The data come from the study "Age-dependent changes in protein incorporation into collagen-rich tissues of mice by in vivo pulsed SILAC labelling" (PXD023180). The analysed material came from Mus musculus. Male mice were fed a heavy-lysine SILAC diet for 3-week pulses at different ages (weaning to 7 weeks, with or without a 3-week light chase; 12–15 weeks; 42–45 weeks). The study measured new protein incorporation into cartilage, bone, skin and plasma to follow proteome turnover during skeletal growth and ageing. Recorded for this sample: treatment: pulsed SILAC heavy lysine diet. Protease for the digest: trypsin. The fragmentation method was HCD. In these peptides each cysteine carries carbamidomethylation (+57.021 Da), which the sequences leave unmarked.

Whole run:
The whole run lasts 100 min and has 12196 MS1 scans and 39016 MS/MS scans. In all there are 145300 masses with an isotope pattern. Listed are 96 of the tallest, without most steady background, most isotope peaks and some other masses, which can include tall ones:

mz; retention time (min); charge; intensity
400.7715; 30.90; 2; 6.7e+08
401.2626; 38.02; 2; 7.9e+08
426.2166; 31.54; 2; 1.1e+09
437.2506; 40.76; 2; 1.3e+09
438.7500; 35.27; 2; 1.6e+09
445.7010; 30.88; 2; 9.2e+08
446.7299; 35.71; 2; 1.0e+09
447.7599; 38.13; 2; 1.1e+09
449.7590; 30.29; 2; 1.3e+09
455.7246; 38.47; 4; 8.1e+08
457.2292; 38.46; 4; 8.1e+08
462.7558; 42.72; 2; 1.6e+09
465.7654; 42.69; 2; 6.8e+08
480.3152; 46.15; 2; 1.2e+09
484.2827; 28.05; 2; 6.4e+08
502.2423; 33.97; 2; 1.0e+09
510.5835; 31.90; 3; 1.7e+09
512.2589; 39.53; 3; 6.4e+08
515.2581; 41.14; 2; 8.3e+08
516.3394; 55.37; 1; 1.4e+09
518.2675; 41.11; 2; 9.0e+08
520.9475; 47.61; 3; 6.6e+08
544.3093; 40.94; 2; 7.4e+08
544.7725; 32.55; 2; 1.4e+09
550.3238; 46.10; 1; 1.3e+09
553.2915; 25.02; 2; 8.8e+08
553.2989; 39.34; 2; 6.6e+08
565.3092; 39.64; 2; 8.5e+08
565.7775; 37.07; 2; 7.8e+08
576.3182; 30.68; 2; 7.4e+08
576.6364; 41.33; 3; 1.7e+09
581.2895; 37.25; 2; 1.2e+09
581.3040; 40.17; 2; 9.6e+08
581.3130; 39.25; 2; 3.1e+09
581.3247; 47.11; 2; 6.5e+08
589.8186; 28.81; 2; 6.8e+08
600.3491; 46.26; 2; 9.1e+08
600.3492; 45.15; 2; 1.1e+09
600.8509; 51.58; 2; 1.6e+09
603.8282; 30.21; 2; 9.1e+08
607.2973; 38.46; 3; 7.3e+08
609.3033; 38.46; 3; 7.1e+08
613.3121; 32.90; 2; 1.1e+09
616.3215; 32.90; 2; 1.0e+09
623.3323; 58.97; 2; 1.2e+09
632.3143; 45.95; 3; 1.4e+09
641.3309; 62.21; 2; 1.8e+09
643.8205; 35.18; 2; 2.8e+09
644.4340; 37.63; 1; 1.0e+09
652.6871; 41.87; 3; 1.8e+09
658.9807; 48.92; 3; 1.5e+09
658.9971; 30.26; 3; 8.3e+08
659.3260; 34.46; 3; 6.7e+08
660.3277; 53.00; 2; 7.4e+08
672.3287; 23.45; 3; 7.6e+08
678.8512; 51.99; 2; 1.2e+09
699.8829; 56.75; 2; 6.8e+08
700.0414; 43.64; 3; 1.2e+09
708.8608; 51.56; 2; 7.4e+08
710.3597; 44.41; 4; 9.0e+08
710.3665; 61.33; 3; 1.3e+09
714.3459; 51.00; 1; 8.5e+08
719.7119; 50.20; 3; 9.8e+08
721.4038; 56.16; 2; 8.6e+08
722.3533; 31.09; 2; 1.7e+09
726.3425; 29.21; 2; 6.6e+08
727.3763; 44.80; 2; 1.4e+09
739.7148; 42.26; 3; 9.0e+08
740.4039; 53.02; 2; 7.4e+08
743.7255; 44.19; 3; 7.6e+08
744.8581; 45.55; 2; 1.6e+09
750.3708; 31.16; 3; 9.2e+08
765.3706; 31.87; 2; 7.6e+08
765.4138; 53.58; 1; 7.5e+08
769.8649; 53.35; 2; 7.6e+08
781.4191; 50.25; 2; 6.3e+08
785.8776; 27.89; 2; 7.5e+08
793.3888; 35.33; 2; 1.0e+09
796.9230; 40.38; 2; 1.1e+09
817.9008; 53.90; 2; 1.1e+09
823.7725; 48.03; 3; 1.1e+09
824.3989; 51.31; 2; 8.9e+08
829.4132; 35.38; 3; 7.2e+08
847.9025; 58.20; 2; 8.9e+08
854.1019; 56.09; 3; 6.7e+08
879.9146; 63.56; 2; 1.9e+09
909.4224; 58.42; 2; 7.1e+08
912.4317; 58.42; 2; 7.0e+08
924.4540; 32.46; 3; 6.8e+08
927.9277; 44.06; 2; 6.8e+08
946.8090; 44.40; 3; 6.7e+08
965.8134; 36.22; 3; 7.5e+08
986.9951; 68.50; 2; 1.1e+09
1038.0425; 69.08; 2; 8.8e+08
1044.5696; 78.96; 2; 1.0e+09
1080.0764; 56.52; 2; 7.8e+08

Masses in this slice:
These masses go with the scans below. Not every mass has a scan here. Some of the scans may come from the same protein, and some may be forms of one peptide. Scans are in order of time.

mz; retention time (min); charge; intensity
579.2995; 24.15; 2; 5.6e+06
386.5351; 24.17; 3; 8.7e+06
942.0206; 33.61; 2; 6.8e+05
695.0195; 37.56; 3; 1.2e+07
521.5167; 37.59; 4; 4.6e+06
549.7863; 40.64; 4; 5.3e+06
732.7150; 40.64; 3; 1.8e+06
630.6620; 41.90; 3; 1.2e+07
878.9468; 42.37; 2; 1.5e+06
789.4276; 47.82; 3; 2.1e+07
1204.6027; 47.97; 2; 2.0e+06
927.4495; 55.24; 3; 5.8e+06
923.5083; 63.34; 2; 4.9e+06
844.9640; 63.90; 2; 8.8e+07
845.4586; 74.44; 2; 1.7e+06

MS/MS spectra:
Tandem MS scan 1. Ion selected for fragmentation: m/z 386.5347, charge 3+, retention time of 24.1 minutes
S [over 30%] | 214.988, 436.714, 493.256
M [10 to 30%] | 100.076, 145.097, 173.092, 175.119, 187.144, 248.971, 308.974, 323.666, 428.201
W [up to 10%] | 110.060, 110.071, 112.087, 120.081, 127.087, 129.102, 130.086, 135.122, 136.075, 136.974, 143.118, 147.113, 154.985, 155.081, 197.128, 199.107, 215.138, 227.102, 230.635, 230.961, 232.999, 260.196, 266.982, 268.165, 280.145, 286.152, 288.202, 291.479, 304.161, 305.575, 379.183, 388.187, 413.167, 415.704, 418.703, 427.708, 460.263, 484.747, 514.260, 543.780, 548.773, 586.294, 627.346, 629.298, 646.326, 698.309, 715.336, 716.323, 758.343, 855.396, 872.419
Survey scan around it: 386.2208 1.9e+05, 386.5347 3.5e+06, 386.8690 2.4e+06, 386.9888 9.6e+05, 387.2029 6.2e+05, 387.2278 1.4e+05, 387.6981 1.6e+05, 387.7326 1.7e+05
Matched peaks:
mz,ion
175.12,y1 +R
304.16,y2 +E
460.26,y3 +R
230.64,y3 2+
646.33,y5 +AD
323.67,y5 2+
388.19,y6 2+ +E
872.42,y7 +P
436.71,y7 2+
291.48,y7 3+
493.26,y8 2+ +L
543.78,y9 2+ +T
173.09,b2 +AT
286.15,y2-H2O
629.30,y5-NH3
758.34,y6-NH3
379.18,y6-H2O 2+
855.40,y7-NH3
427.71,y7-H2O 2+
428.20,y7-NH3 2+
484.75,y8-NH3 2+
155.08,b2-H2O
268.17,b3-H2O
145.10,a2
187.14,internal TL-CO
197.13,internal TL-H2O
199.11,internal PE-CO
215.14,internal TL
227.10,internal PE
413.17,internal PEAD
698.31,internal PEADRE
112.09,R-NH3 immonium
Proposed peptides: {"ATLPEADRER": "99%"}
Protein: Alpha-actinin-3 (Actn3, O88990)

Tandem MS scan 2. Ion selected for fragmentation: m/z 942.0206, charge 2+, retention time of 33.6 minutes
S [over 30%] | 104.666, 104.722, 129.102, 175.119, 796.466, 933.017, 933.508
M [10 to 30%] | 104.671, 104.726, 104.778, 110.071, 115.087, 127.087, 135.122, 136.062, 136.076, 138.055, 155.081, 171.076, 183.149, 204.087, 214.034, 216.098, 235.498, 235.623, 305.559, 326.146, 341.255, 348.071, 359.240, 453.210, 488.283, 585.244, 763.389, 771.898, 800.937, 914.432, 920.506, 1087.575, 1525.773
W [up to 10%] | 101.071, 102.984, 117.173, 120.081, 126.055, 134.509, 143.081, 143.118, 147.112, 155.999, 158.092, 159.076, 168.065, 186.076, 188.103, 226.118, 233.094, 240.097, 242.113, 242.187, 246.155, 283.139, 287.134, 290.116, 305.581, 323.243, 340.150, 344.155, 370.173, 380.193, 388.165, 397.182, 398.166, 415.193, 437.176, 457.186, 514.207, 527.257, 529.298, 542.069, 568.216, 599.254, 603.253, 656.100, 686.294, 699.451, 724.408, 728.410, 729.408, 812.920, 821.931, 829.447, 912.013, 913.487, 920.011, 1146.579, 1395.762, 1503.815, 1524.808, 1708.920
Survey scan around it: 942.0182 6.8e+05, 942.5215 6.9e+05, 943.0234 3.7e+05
Matched peaks:
mz,ion
175.12,y1 +R
246.16,y2 +A
359.24,y3 +L
488.28,y4 +E
1087.58,y9
771.90,y13 2+
242.19,b2 +KL
341.26,b3 +V
796.47,b7
1395.76,b12
1524.81,b13 +E
1708.92,b15 +LA
158.09,y1-NH3
1525.77,y13-NH3
763.39,y13-NH3 2+
812.92,y14-NH3 2+
323.24,b3-H2O
933.02,prec-H2O 2+
933.51,prec-NH3 2+
101.07,Q immonium
Proposed peptides: {"KLVPSRDQTLQEELAR": "90%"}
Protein: Alpha-actinin-3 (Actn3, O88990)

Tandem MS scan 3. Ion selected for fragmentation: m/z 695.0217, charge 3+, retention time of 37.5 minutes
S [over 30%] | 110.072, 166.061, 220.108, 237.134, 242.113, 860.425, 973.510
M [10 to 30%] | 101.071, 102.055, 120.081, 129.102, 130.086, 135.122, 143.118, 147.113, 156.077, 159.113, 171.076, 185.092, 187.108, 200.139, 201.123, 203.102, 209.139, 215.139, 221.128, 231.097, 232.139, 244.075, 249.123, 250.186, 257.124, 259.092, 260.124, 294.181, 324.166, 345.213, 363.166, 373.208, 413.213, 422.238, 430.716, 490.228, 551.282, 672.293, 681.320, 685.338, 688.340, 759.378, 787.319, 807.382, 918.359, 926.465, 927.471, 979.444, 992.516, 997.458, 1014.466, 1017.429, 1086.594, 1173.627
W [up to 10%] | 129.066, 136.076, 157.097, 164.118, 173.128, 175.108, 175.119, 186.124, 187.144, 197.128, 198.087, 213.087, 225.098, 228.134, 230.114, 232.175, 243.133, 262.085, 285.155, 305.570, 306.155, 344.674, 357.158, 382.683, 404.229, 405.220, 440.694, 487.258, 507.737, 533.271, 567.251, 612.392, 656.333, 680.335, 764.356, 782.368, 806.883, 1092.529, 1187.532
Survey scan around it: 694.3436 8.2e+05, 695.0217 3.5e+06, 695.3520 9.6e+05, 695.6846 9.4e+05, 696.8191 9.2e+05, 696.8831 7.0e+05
Matched peaks:
mz,ion
147.11,y1 +K
294.18,y2 +F
422.24,y3 +Q
551.28,y4 +E
688.34,y5 +H
344.67,y5 2+
759.38,y6 +A
860.43,y7 +T
430.72,y7 2+
973.51,y8 +L
487.26,y8 2+
1086.59,y9 +L
1173.63,y10 +S
237.13,b2 +VH
324.17,b3 +S
681.32,b6 +VEE
782.37,b7 +T
997.46,b9 +QS
129.10,y1-H2O
130.09,y1-NH3
404.23,y3-H2O
533.27,y4-H2O
306.16,b3-H2O
405.22,b4-H2O
764.36,b7-H2O
382.68,b7-H2O 2+
979.44,b9-H2O
490.23,b9-H2O 2+
1092.53,b10-H2O
209.14,a2
101.07,Q immonium
102.06,E immonium
110.07,H immonium
120.08,F immonium
Proposed peptides: {"VHSVEETQSLLTAHEQFK": "99%"}
Protein: Alpha-actinin-3 (Actn3, O88990)

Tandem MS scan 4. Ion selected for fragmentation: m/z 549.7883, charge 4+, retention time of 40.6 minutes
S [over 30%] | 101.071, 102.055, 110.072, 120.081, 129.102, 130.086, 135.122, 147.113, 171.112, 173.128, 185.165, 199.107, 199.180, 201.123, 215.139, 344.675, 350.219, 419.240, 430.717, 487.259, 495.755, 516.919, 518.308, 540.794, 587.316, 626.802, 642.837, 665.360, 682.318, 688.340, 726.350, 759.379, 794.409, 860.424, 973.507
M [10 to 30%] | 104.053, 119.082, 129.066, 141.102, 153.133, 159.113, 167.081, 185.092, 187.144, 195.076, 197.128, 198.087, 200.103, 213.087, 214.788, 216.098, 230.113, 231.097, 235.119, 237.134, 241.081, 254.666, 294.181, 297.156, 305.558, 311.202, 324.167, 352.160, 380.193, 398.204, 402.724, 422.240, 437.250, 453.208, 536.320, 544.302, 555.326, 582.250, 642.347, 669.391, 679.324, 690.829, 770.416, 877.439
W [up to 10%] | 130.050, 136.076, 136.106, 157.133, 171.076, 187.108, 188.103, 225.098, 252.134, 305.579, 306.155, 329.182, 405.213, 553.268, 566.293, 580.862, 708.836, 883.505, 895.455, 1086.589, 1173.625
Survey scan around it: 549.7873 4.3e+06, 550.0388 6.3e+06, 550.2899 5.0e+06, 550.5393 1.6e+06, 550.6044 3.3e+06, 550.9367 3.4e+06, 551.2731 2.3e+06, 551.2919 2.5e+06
Relative to scan 3, this peptide measures about 113.08 Da heavier. The peaks in common include that scan's y5 2+, y6, y7, y7 2+, y8, y8 2+, y9 and y10. Shifted by that mass: that scan's b2 to 350.22 (b3 here), b3 to 437.25 (b4 here), b6 to 794.41 (b7 here), b7 to 895.46 (b8 here).
Matched peaks:
mz,ion
147.11,y1 +K
294.18,y2 +F
422.24,y3 +Q
688.34,y5 +HE
344.68,y5 2+
759.38,y6 +A
380.19,y6 2+
860.42,y7 +T
430.72,y7 2+
973.51,y8 +L
487.26,y8 2+
1086.59,y9 +L
1173.63,y10 +S
587.32,y10 2+
350.22,b3 +LVH
437.25,b4 +S
536.32,b5 +V
665.36,b6 +E
794.41,b7 +E
895.46,b8 +T
129.10,y1-H2O
130.09,y1-NH3
405.21,y3-NH3
642.35,y11-H2O 2+
642.84,y11-NH3 2+
419.24,b4-H2O
518.31,b5-H2O
877.44,b8-H2O
185.17,a2
159.11,internal SV-CO
173.13,internal SL-CO
187.11,internal SV
187.14,internal LT-CO
188.10,internal QS-CO
197.13,internal LT-H2O
198.09,internal QS-H2O
201.12,internal SL
213.09,internal ET-H2O
215.14,internal LT
216.10,internal QS
225.10,internal HS
230.11,internal TQ
231.10,internal ET
237.13,internal VH
306.16,internal VHS-H2O
324.17,internal VHS
329.18,internal QSL
453.21,internal HSVE
101.07,Q immonium
102.06,E immonium
110.07,H immonium
120.08,F immonium
Proposed peptides: {"LVHSVEETQSLLTAHEQFK": "99%"}
Protein: Alpha-actinin-3 (Actn3, O88990)

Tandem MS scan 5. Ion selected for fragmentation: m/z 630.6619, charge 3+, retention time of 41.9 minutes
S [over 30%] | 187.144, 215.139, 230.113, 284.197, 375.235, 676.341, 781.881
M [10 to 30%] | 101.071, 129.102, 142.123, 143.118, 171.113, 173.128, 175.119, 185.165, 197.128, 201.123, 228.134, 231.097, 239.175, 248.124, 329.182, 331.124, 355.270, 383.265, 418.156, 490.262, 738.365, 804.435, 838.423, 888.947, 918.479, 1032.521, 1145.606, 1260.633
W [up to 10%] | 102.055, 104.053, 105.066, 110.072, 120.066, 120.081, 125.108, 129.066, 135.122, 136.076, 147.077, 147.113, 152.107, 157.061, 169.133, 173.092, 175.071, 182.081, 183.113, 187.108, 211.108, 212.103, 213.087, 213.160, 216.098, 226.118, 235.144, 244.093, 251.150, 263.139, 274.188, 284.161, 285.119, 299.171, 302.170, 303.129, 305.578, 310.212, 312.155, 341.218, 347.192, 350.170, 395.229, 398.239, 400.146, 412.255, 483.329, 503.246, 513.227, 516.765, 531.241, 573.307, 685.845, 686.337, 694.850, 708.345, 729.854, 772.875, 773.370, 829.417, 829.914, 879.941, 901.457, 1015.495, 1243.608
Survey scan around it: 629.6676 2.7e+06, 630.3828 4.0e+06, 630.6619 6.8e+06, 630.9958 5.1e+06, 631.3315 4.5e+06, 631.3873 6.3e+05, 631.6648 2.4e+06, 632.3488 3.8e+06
Matched peaks:
mz,ion
175.12,y1 +R
274.19,y2 +V
375.24,y3 +T
490.26,y4 +D
676.34,y5 +W
804.44,y6 +K
918.48,y7 +N
1032.52,y8 +N
516.77,y8 2+
1145.61,y9 +I
573.31,y9 2+
1260.63,y10 +D
694.85,y11 2+ +Q
738.37,y12 2+ +S
781.88,y13 2+ +S
838.42,y14 2+ +L
888.95,y15 2+ +T
215.14,b2 +IT
901.46,y7-NH3
1015.50,y8-NH3
1243.61,y10-NH3
685.85,y11-H2O 2+
686.34,y11-NH3 2+
729.85,y12-NH3 2+
772.88,y13-H2O 2+
773.37,y13-NH3 2+
829.42,y14-H2O 2+
829.91,y14-NH3 2+
879.94,y15-H2O 2+
197.13,b2-H2O
310.21,b3-H2O
187.14,a2
147.08,internal SS-CO
157.06,internal SS-H2O
173.13,internal LS-CO
175.07,internal SS
183.11,internal LS-H2O
201.12,internal LS
216.10,internal SQ
228.13,internal IN
244.09,internal QD
284.16,internal TLS-H2O
285.12,internal SSQ-H2O
302.17,internal TLS
303.13,internal SSQ
331.12,internal SQD
418.16,internal SSQD
101.07,Q immonium
Proposed peptides: {"ITLSSQDINNKWDTVR": "99%"}
Protein: Alpha-actinin-3 (Actn3, O88990)

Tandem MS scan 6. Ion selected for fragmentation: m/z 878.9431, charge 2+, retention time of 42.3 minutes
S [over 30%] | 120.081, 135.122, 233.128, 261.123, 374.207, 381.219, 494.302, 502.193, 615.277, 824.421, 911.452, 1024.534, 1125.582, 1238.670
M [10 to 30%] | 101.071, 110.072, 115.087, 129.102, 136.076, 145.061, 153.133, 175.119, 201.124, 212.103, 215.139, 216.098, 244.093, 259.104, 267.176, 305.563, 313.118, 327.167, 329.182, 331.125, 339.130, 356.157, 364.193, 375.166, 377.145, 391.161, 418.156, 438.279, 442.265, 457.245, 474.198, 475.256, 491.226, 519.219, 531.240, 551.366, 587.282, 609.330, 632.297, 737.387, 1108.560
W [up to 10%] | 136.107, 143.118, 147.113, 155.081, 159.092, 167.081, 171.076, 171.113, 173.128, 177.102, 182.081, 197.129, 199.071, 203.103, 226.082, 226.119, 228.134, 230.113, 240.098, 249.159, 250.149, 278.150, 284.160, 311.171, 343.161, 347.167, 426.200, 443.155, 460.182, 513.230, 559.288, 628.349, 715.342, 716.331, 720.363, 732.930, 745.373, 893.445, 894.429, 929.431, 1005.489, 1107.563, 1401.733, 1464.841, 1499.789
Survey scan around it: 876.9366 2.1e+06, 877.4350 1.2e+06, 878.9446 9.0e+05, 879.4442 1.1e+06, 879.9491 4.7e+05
Matched peaks:
mz,ion
153.13,y1 +K[Label:13C(6)]
267.18,y2 +N
381.22,y3 +N
494.30,y4 +I
609.33,y5 +D
737.39,y6 +Q
824.42,y7 +S
911.45,y8 +S
1024.53,y9 +L
1125.58,y10 +T
1238.67,y11 +I
1401.73,y12 +Y
145.06,b2 +SG
259.10,b3 +N
356.16,b4 +P
519.22,b5 +Y
632.30,b6 +I
135.12,y1-H2O
136.11,y1-NH3
250.15,y2-NH3
364.19,y3-NH3
720.36,y6-NH3
893.45,y8-H2O
894.43,y8-NH3
1107.56,y10-H2O
1108.56,y10-NH3
339.13,b4-NH3
502.19,b5-NH3
615.28,b6-NH3
715.34,b7-H2O
716.33,b7-NH3
491.23,a5
173.13,internal LS-CO
197.13,internal IT-H2O
201.12,internal LS
212.10,internal NP
215.14,internal IT
216.10,internal SQ
228.13,internal IN
233.13,internal PY-CO
244.09,internal QD
261.12,internal PY
331.13,internal SQD
343.16,internal DIN
374.21,internal PYI
375.17,internal NPY
418.16,internal SSQD
475.26,internal PYIT
101.07,Q immonium
136.08,Y immonium
Proposed peptides: {"SGNPYITLSSQDINNK[Label:13C(6)]": "99%"}
Protein: Alpha-actinin-3 (Actn3, O88990)

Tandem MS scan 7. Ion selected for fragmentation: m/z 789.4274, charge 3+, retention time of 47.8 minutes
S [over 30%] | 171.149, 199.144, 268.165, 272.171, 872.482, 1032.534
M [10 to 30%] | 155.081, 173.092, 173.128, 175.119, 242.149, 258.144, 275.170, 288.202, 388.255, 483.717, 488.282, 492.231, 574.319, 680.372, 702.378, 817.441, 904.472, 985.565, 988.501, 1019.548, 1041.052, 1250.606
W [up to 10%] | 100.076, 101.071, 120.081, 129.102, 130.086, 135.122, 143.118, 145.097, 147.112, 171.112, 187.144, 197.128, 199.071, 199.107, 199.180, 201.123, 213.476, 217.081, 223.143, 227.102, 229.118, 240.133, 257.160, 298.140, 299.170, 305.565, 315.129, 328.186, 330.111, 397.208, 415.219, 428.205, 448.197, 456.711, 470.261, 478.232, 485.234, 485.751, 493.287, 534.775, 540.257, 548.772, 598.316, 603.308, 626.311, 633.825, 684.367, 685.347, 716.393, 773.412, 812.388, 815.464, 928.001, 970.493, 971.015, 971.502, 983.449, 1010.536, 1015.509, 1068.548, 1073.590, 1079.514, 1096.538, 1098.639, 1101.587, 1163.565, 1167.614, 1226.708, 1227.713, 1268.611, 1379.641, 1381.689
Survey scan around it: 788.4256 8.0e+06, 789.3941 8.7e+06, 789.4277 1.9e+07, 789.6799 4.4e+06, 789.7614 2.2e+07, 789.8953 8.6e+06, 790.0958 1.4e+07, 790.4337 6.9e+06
Compared with scan 1, this peptide measures about 1208.68 Da heavier. The peaks in common include that scan's b2. Shifted by that mass, divided by the ion's charge: that scan's y5 2+ to 928.00 (y17 2+ here), y7 2+ to 1041.05 (y19 2+ here).
Matched peaks:
mz,ion
147.11,y1 +K
275.17,y2 +Q
388.26,y3 +I
574.32,y5 +GE
702.38,y6 +Q
815.46,y7 +I
872.48,y8 +G
985.57,y9 +L
493.29,y9 2+
1226.71,y12 +GAI
928.00,y17 2+
1041.05,y19 2+ +PE
173.09,b2 +AT
1268.61,b12
129.10,y1-H2O
130.09,y1-NH3
257.16,y2-H2O
258.14,y2-NH3
684.37,y6-H2O
685.35,y6-NH3
1032.53,y19-NH3 2+
155.08,b2-H2O
268.17,b3-H2O
1250.61,b12-H2O
1101.59,b21-H2O 2+
145.10,a2
242.15,internal GAI
298.14,internal PEA
299.17,internal GIQ
315.13,internal QGE
101.07,Q immonium
1227.71,y12 M+1
Proposed peptides: {"ATLPEADR[Deamidated]ERGAILGIQGEIQK": "65%", "ATLPEADRER[Deamidated]GAILGIQGEIQK": "25%"}
Protein: Alpha-actinin-3 (Actn3, O88990)

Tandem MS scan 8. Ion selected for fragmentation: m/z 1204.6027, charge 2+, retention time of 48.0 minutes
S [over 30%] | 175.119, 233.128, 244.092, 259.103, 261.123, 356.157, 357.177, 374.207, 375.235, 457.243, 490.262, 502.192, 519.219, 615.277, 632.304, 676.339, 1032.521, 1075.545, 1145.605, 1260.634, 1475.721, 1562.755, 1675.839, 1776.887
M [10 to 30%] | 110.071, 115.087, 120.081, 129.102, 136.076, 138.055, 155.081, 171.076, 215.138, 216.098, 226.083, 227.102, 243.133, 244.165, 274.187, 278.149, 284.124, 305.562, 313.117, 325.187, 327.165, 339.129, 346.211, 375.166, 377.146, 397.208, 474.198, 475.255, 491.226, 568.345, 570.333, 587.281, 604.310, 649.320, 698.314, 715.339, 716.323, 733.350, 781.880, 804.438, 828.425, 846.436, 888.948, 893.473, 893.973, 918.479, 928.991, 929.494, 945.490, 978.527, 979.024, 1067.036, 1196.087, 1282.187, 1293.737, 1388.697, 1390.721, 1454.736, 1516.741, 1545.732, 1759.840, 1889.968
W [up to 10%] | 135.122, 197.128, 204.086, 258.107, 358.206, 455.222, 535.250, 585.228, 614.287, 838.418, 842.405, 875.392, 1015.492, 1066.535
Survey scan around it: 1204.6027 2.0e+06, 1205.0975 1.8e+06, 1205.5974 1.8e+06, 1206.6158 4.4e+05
Relative to scan 5, this peptide measures about 518.23 Da heavier. Shared peaks include that scan's y6, y7, y8, y9, y10, y13 2+, y14 2+ and y15 2+. Moved by the same mass: that scan's b2 to 733.35 (b7 here).
Matched peaks:
mz,ion
175.12,y1 +R
274.19,y2 +V
375.24,y3 +T
490.26,y4 +D
676.34,y5 +W
804.44,y6 +K
918.48,y7 +N
1032.52,y8 +N
1145.61,y9 +I
1260.63,y10 +D
1388.70,y11 +Q
1475.72,y12 +S
1562.76,y13 +S
781.88,y13 2+
1675.84,y14 +L
838.42,y14 2+
1776.89,y15 +T
888.95,y15 2+
1889.97,y16 +I
945.49,y16 2+
1075.55,y18 2+ +PY
259.10,b3 +SGN
356.16,b4 +P
519.22,b5 +Y
632.30,b6 +I
733.35,b7 +T
846.44,b8 +L
358.21,y3-NH3
1015.49,y8-NH3
1545.73,y13-NH3
1066.54,y18-H2O 2+
1067.04,y18-NH3 2+
339.13,b4-NH3
502.19,b5-NH3
614.29,b6-H2O
615.28,b6-NH3
715.34,b7-H2O
716.32,b7-NH3
828.43,b8-H2O
491.23,a5
604.31,a6
1196.09,prec-NH3 2+
197.13,internal IT-H2O
215.14,internal IT
216.10,internal SQ
233.13,internal PY-CO
244.09,internal QD
261.12,internal PY
357.18,internal QDI
374.21,internal PYI
375.17,internal NPY
475.26,internal PYIT
136.08,Y immonium
Proposed peptides: {"SGNPYITLSSQDINNKWDTVR": "90%"}
Protein: Alpha-actinin-3 (Actn3, O88990)

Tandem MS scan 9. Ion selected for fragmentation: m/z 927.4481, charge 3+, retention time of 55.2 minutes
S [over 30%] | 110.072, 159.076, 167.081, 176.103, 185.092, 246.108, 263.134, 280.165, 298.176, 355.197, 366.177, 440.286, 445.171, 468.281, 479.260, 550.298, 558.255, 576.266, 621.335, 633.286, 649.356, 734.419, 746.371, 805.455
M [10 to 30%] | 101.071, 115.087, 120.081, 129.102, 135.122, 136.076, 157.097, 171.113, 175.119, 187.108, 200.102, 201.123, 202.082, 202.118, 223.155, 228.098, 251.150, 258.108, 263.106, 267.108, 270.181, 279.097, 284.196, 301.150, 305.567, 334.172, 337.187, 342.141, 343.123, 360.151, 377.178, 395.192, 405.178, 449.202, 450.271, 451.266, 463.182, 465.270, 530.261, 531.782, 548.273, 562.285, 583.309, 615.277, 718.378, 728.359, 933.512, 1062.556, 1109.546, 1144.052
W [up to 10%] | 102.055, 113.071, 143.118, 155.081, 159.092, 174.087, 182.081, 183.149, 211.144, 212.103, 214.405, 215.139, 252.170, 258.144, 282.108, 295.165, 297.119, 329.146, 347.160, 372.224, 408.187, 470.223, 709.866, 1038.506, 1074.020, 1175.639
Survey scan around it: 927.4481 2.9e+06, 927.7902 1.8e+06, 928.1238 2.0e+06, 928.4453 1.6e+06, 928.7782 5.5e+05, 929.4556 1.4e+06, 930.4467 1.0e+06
Matched peaks:
mz,ion
176.10,y1 +R[Deamidated]
263.13,y2 +S
377.18,y3 +N
366.18,b3 +VEH
479.26,b4 +I
550.30,b5 +A
621.34,b6 +A
734.42,b7 +L
805.46,b8 +A
933.51,b9 +Q
1062.56,b10 +E
531.78,b10 2+
1175.64,b11 +L
709.87,b13 2+ +NE
1038.51,b18 2+
1074.02,b19 2+ +A
1109.55,b20 2+ +A
159.08,y1-NH3
246.11,y2-NH3
360.15,y3-NH3
1144.05,b21-H2O 2+
201.12,a2
451.27,a4
258.14,internal ASV
301.15,internal SVN
329.15,internal AQE
101.07,Q immonium
102.06,E immonium
110.07,H immonium
136.08,Y immonium
Proposed peptides: {"VEHIAALAQELNELDYHEAASVNSR[Deamidated]": "90%"}
Protein: Alpha-actinin-3 (Actn3, O88990)

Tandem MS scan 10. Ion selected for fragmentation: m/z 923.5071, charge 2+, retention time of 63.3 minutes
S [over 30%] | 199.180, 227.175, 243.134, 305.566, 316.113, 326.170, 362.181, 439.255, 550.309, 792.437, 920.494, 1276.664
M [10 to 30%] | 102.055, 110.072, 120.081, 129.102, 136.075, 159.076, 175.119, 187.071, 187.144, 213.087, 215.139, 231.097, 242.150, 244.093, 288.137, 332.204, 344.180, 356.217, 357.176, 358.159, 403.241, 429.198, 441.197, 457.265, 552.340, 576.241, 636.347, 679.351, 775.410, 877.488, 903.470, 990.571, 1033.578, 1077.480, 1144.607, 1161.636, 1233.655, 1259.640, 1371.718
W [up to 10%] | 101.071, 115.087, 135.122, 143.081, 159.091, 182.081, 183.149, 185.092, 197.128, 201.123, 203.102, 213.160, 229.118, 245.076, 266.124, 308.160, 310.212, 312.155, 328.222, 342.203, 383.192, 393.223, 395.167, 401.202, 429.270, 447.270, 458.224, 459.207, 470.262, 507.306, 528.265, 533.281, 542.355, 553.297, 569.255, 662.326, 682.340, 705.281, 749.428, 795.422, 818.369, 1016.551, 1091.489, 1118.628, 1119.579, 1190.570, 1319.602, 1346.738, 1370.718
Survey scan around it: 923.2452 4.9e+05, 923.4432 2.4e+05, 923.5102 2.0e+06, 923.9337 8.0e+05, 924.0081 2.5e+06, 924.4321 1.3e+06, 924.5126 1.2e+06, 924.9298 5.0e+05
Matched peaks:
mz,ion
175.12,y1 +R
332.20,y2 +R[Deamidated]
403.24,y3 +A
550.31,y4 +F
679.35,y5 +E
792.44,y6 +L
920.49,y7 +Q
1033.58,y8 +L
1161.64,y9 +Q
1276.66,y10 +D
227.18,b2 +LL
356.22,b3 +E
457.27,b4 +T
533.28,y4-NH3
662.33,y5-NH3
775.41,y6-NH3
903.47,y7-NH3
1016.55,y8-NH3
1144.61,y9-NH3
1259.64,y10-NH3
439.26,b4-H2O
552.34,b5-H2O
795.42,b7-H2O
199.18,a2
328.22,a3
429.27,a4
187.14,internal TI-CO
197.13,internal TI-H2O
201.12,internal ID-CO
203.10,internal ET-CO
213.09,internal ET-H2O
215.14,internal TI
229.12,internal ID
231.10,internal ET
242.15,internal QL
243.13,internal LE
244.09,internal DQ
326.17,internal LET-H2O
344.18,internal LET
357.18,internal IDQ
458.22,internal TIDQ
459.21,internal ETID
470.26,internal IDQL
101.07,Q immonium
102.06,E immonium
120.08,F immonium
Proposed peptides: {"LLETIDQLQLEFAR[Deamidated]R": "60%", "LLETIDQLQLEFARR[Deamidated]": "30%"}
Protein: Alpha-actinin-3 (Actn3, O88990)

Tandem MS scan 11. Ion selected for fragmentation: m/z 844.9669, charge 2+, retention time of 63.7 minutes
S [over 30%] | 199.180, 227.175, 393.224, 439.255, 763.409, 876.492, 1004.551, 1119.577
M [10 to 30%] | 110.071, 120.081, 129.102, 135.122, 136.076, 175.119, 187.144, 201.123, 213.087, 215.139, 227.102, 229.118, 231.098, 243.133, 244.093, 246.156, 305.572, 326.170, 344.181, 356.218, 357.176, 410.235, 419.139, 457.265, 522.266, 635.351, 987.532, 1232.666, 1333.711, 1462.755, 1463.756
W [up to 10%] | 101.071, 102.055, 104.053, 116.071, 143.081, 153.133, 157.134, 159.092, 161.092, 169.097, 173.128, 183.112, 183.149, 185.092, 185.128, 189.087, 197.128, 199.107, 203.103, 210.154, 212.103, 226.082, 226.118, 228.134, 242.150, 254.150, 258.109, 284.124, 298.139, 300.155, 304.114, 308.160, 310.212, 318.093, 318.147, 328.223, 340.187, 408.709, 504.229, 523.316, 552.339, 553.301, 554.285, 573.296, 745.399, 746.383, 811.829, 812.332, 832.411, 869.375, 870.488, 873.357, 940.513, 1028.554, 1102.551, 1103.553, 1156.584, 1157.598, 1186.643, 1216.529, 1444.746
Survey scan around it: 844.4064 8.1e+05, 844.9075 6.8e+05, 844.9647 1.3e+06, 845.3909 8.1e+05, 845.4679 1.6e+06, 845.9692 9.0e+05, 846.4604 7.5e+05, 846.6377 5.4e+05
Matched peaks:
mz,ion
175.12,y1 +R
246.16,y2 +A
393.22,y3 +F
522.27,y4 +E
635.35,y5 +L
763.41,y6 +Q
876.49,y7 +L
1004.55,y8 +Q
1119.58,y9 +D
1232.67,y10 +I
1333.71,y11 +T
1462.76,y12 +E
227.18,b2 +LL
356.22,b3 +E
457.27,b4 +T
745.40,y6-H2O
746.38,y6-NH3
987.53,y8-NH3
1102.55,y9-NH3
1444.75,y12-H2O
439.26,b4-H2O
552.34,b5-H2O
199.18,a2
328.22,a3
187.14,internal TI-CO
197.13,internal TI-H2O
201.12,internal ID-CO
203.10,internal ET-CO
213.09,internal ET-H2O
215.14,internal TI
229.12,internal ID
231.10,internal ET
242.15,internal QL
243.13,internal LE
244.09,internal DQ
326.17,internal LET-H2O
344.18,internal LET
357.18,internal IDQ
101.07,Q immonium
102.06,E immonium
120.08,F immonium
1103.55,y9-NH3 M+1
1463.76,y12 M+1
Proposed peptides: {"LLETIDQLQLEFAR": "99%"}
Protein: Alpha-actinin-3 (Actn3, O88990)

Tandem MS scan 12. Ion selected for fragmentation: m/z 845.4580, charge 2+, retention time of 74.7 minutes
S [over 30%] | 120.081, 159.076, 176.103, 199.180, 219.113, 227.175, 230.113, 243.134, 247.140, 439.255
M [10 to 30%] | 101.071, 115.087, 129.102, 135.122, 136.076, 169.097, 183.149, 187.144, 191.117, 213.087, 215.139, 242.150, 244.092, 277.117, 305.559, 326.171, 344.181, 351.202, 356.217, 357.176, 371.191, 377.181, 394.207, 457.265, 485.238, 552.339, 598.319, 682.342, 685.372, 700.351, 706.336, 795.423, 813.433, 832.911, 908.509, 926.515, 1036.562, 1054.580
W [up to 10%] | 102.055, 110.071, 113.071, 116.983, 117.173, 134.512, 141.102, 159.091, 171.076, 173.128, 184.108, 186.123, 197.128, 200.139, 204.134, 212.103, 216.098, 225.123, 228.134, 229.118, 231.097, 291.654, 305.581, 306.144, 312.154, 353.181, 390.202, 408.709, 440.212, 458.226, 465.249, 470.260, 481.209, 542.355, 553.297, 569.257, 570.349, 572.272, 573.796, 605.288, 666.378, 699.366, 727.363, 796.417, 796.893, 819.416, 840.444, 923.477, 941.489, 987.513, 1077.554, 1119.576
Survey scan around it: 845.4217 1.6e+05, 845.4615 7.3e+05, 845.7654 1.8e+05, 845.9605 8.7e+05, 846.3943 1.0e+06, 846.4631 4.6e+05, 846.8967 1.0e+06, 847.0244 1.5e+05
Compared with scan 11, the neutral mass is about 0.98 Da heavier. The peaks in common include that scan's b2, b3 and b4. Shifted by that mass: that scan's y1 to 176.10, y2 to 247.14, y3 to 394.21.
Matched peaks:
mz,ion
176.10,y1 +R[Deamidated]
247.14,y2 +A
394.21,y3 +F
227.18,b2 +LL
356.22,b3 +E
457.27,b4 +T
570.35,b5 +I
685.37,b6 +D
813.43,b7 +Q
926.52,b8 +L
1054.58,b9 +Q
159.08,y1-NH3
230.11,y2-NH3
377.18,y3-NH3
439.26,b4-H2O
552.34,b5-H2O
795.42,b7-H2O
908.51,b8-H2O
1036.56,b9-H2O
199.18,a2
542.36,a5
187.14,internal TI-CO
191.12,internal FA-CO
197.13,internal TI-H2O
213.09,internal ET-H2O
215.14,internal TI
216.10,internal DQ-CO
219.11,internal FA
225.12,internal LE-H2O
229.12,internal ID
231.10,internal ET
242.15,internal QL
243.13,internal LE
244.09,internal DQ
277.12,internal EF
326.17,internal LET-H2O
344.18,internal LET
353.18,internal QLE-H2O
357.18,internal IDQ
371.19,internal QLE
390.20,internal LEF
458.23,internal TIDQ
470.26,internal IDQL
101.07,Q immonium
102.06,E immonium
120.08,F immonium
Proposed peptides: {"LLETIDQLQLEFAR[Deamidated]": "90%"}
Protein: Alpha-actinin-3 (Actn3, O88990)

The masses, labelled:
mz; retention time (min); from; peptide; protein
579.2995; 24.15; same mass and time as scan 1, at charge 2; ATLPEADRER; Actn3
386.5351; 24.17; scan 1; ATLPEADRER; Actn3
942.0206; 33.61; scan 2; KLVPSRDQTLQEELAR; Actn3
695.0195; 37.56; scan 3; VHSVEETQSLLTAHEQFK; Actn3
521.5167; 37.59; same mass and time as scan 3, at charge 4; VHSVEETQSLLTAHEQFK; Actn3
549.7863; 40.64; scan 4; LVHSVEETQSLLTAHEQFK; Actn3
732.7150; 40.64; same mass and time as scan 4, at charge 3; LVHSVEETQSLLTAHEQFK; Actn3
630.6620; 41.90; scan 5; ITLSSQDINNKWDTVR; Actn3
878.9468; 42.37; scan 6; SGNPYITLSSQDINNK[Label:13C(6)]; Actn3
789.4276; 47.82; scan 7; ATLPEADR[Deamidated]ERGAILGIQGEIQK (site uncertain); Actn3
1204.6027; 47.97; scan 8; SGNPYITLSSQDINNKWDTVR; Actn3
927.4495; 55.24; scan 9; VEHIAALAQELNELDYHEAASVNSR[Deamidated]; Actn3
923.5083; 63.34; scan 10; LLETIDQLQLEFAR[Deamidated]R (site uncertain); Actn3
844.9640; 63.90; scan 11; LLETIDQLQLEFAR; Actn3
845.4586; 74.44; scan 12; LLETIDQLQLEFAR[Deamidated]; Actn3

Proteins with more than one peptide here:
- Scans 1, 2, 3, 4, 5, 6, 7, 8, 9, 10, 11 and 12: 11 peptides of Alpha-actinin-3 (Actn3, O88990). These scans cover residues 464-488, 516-530, 550-590 and 601-637 of its 900 residues.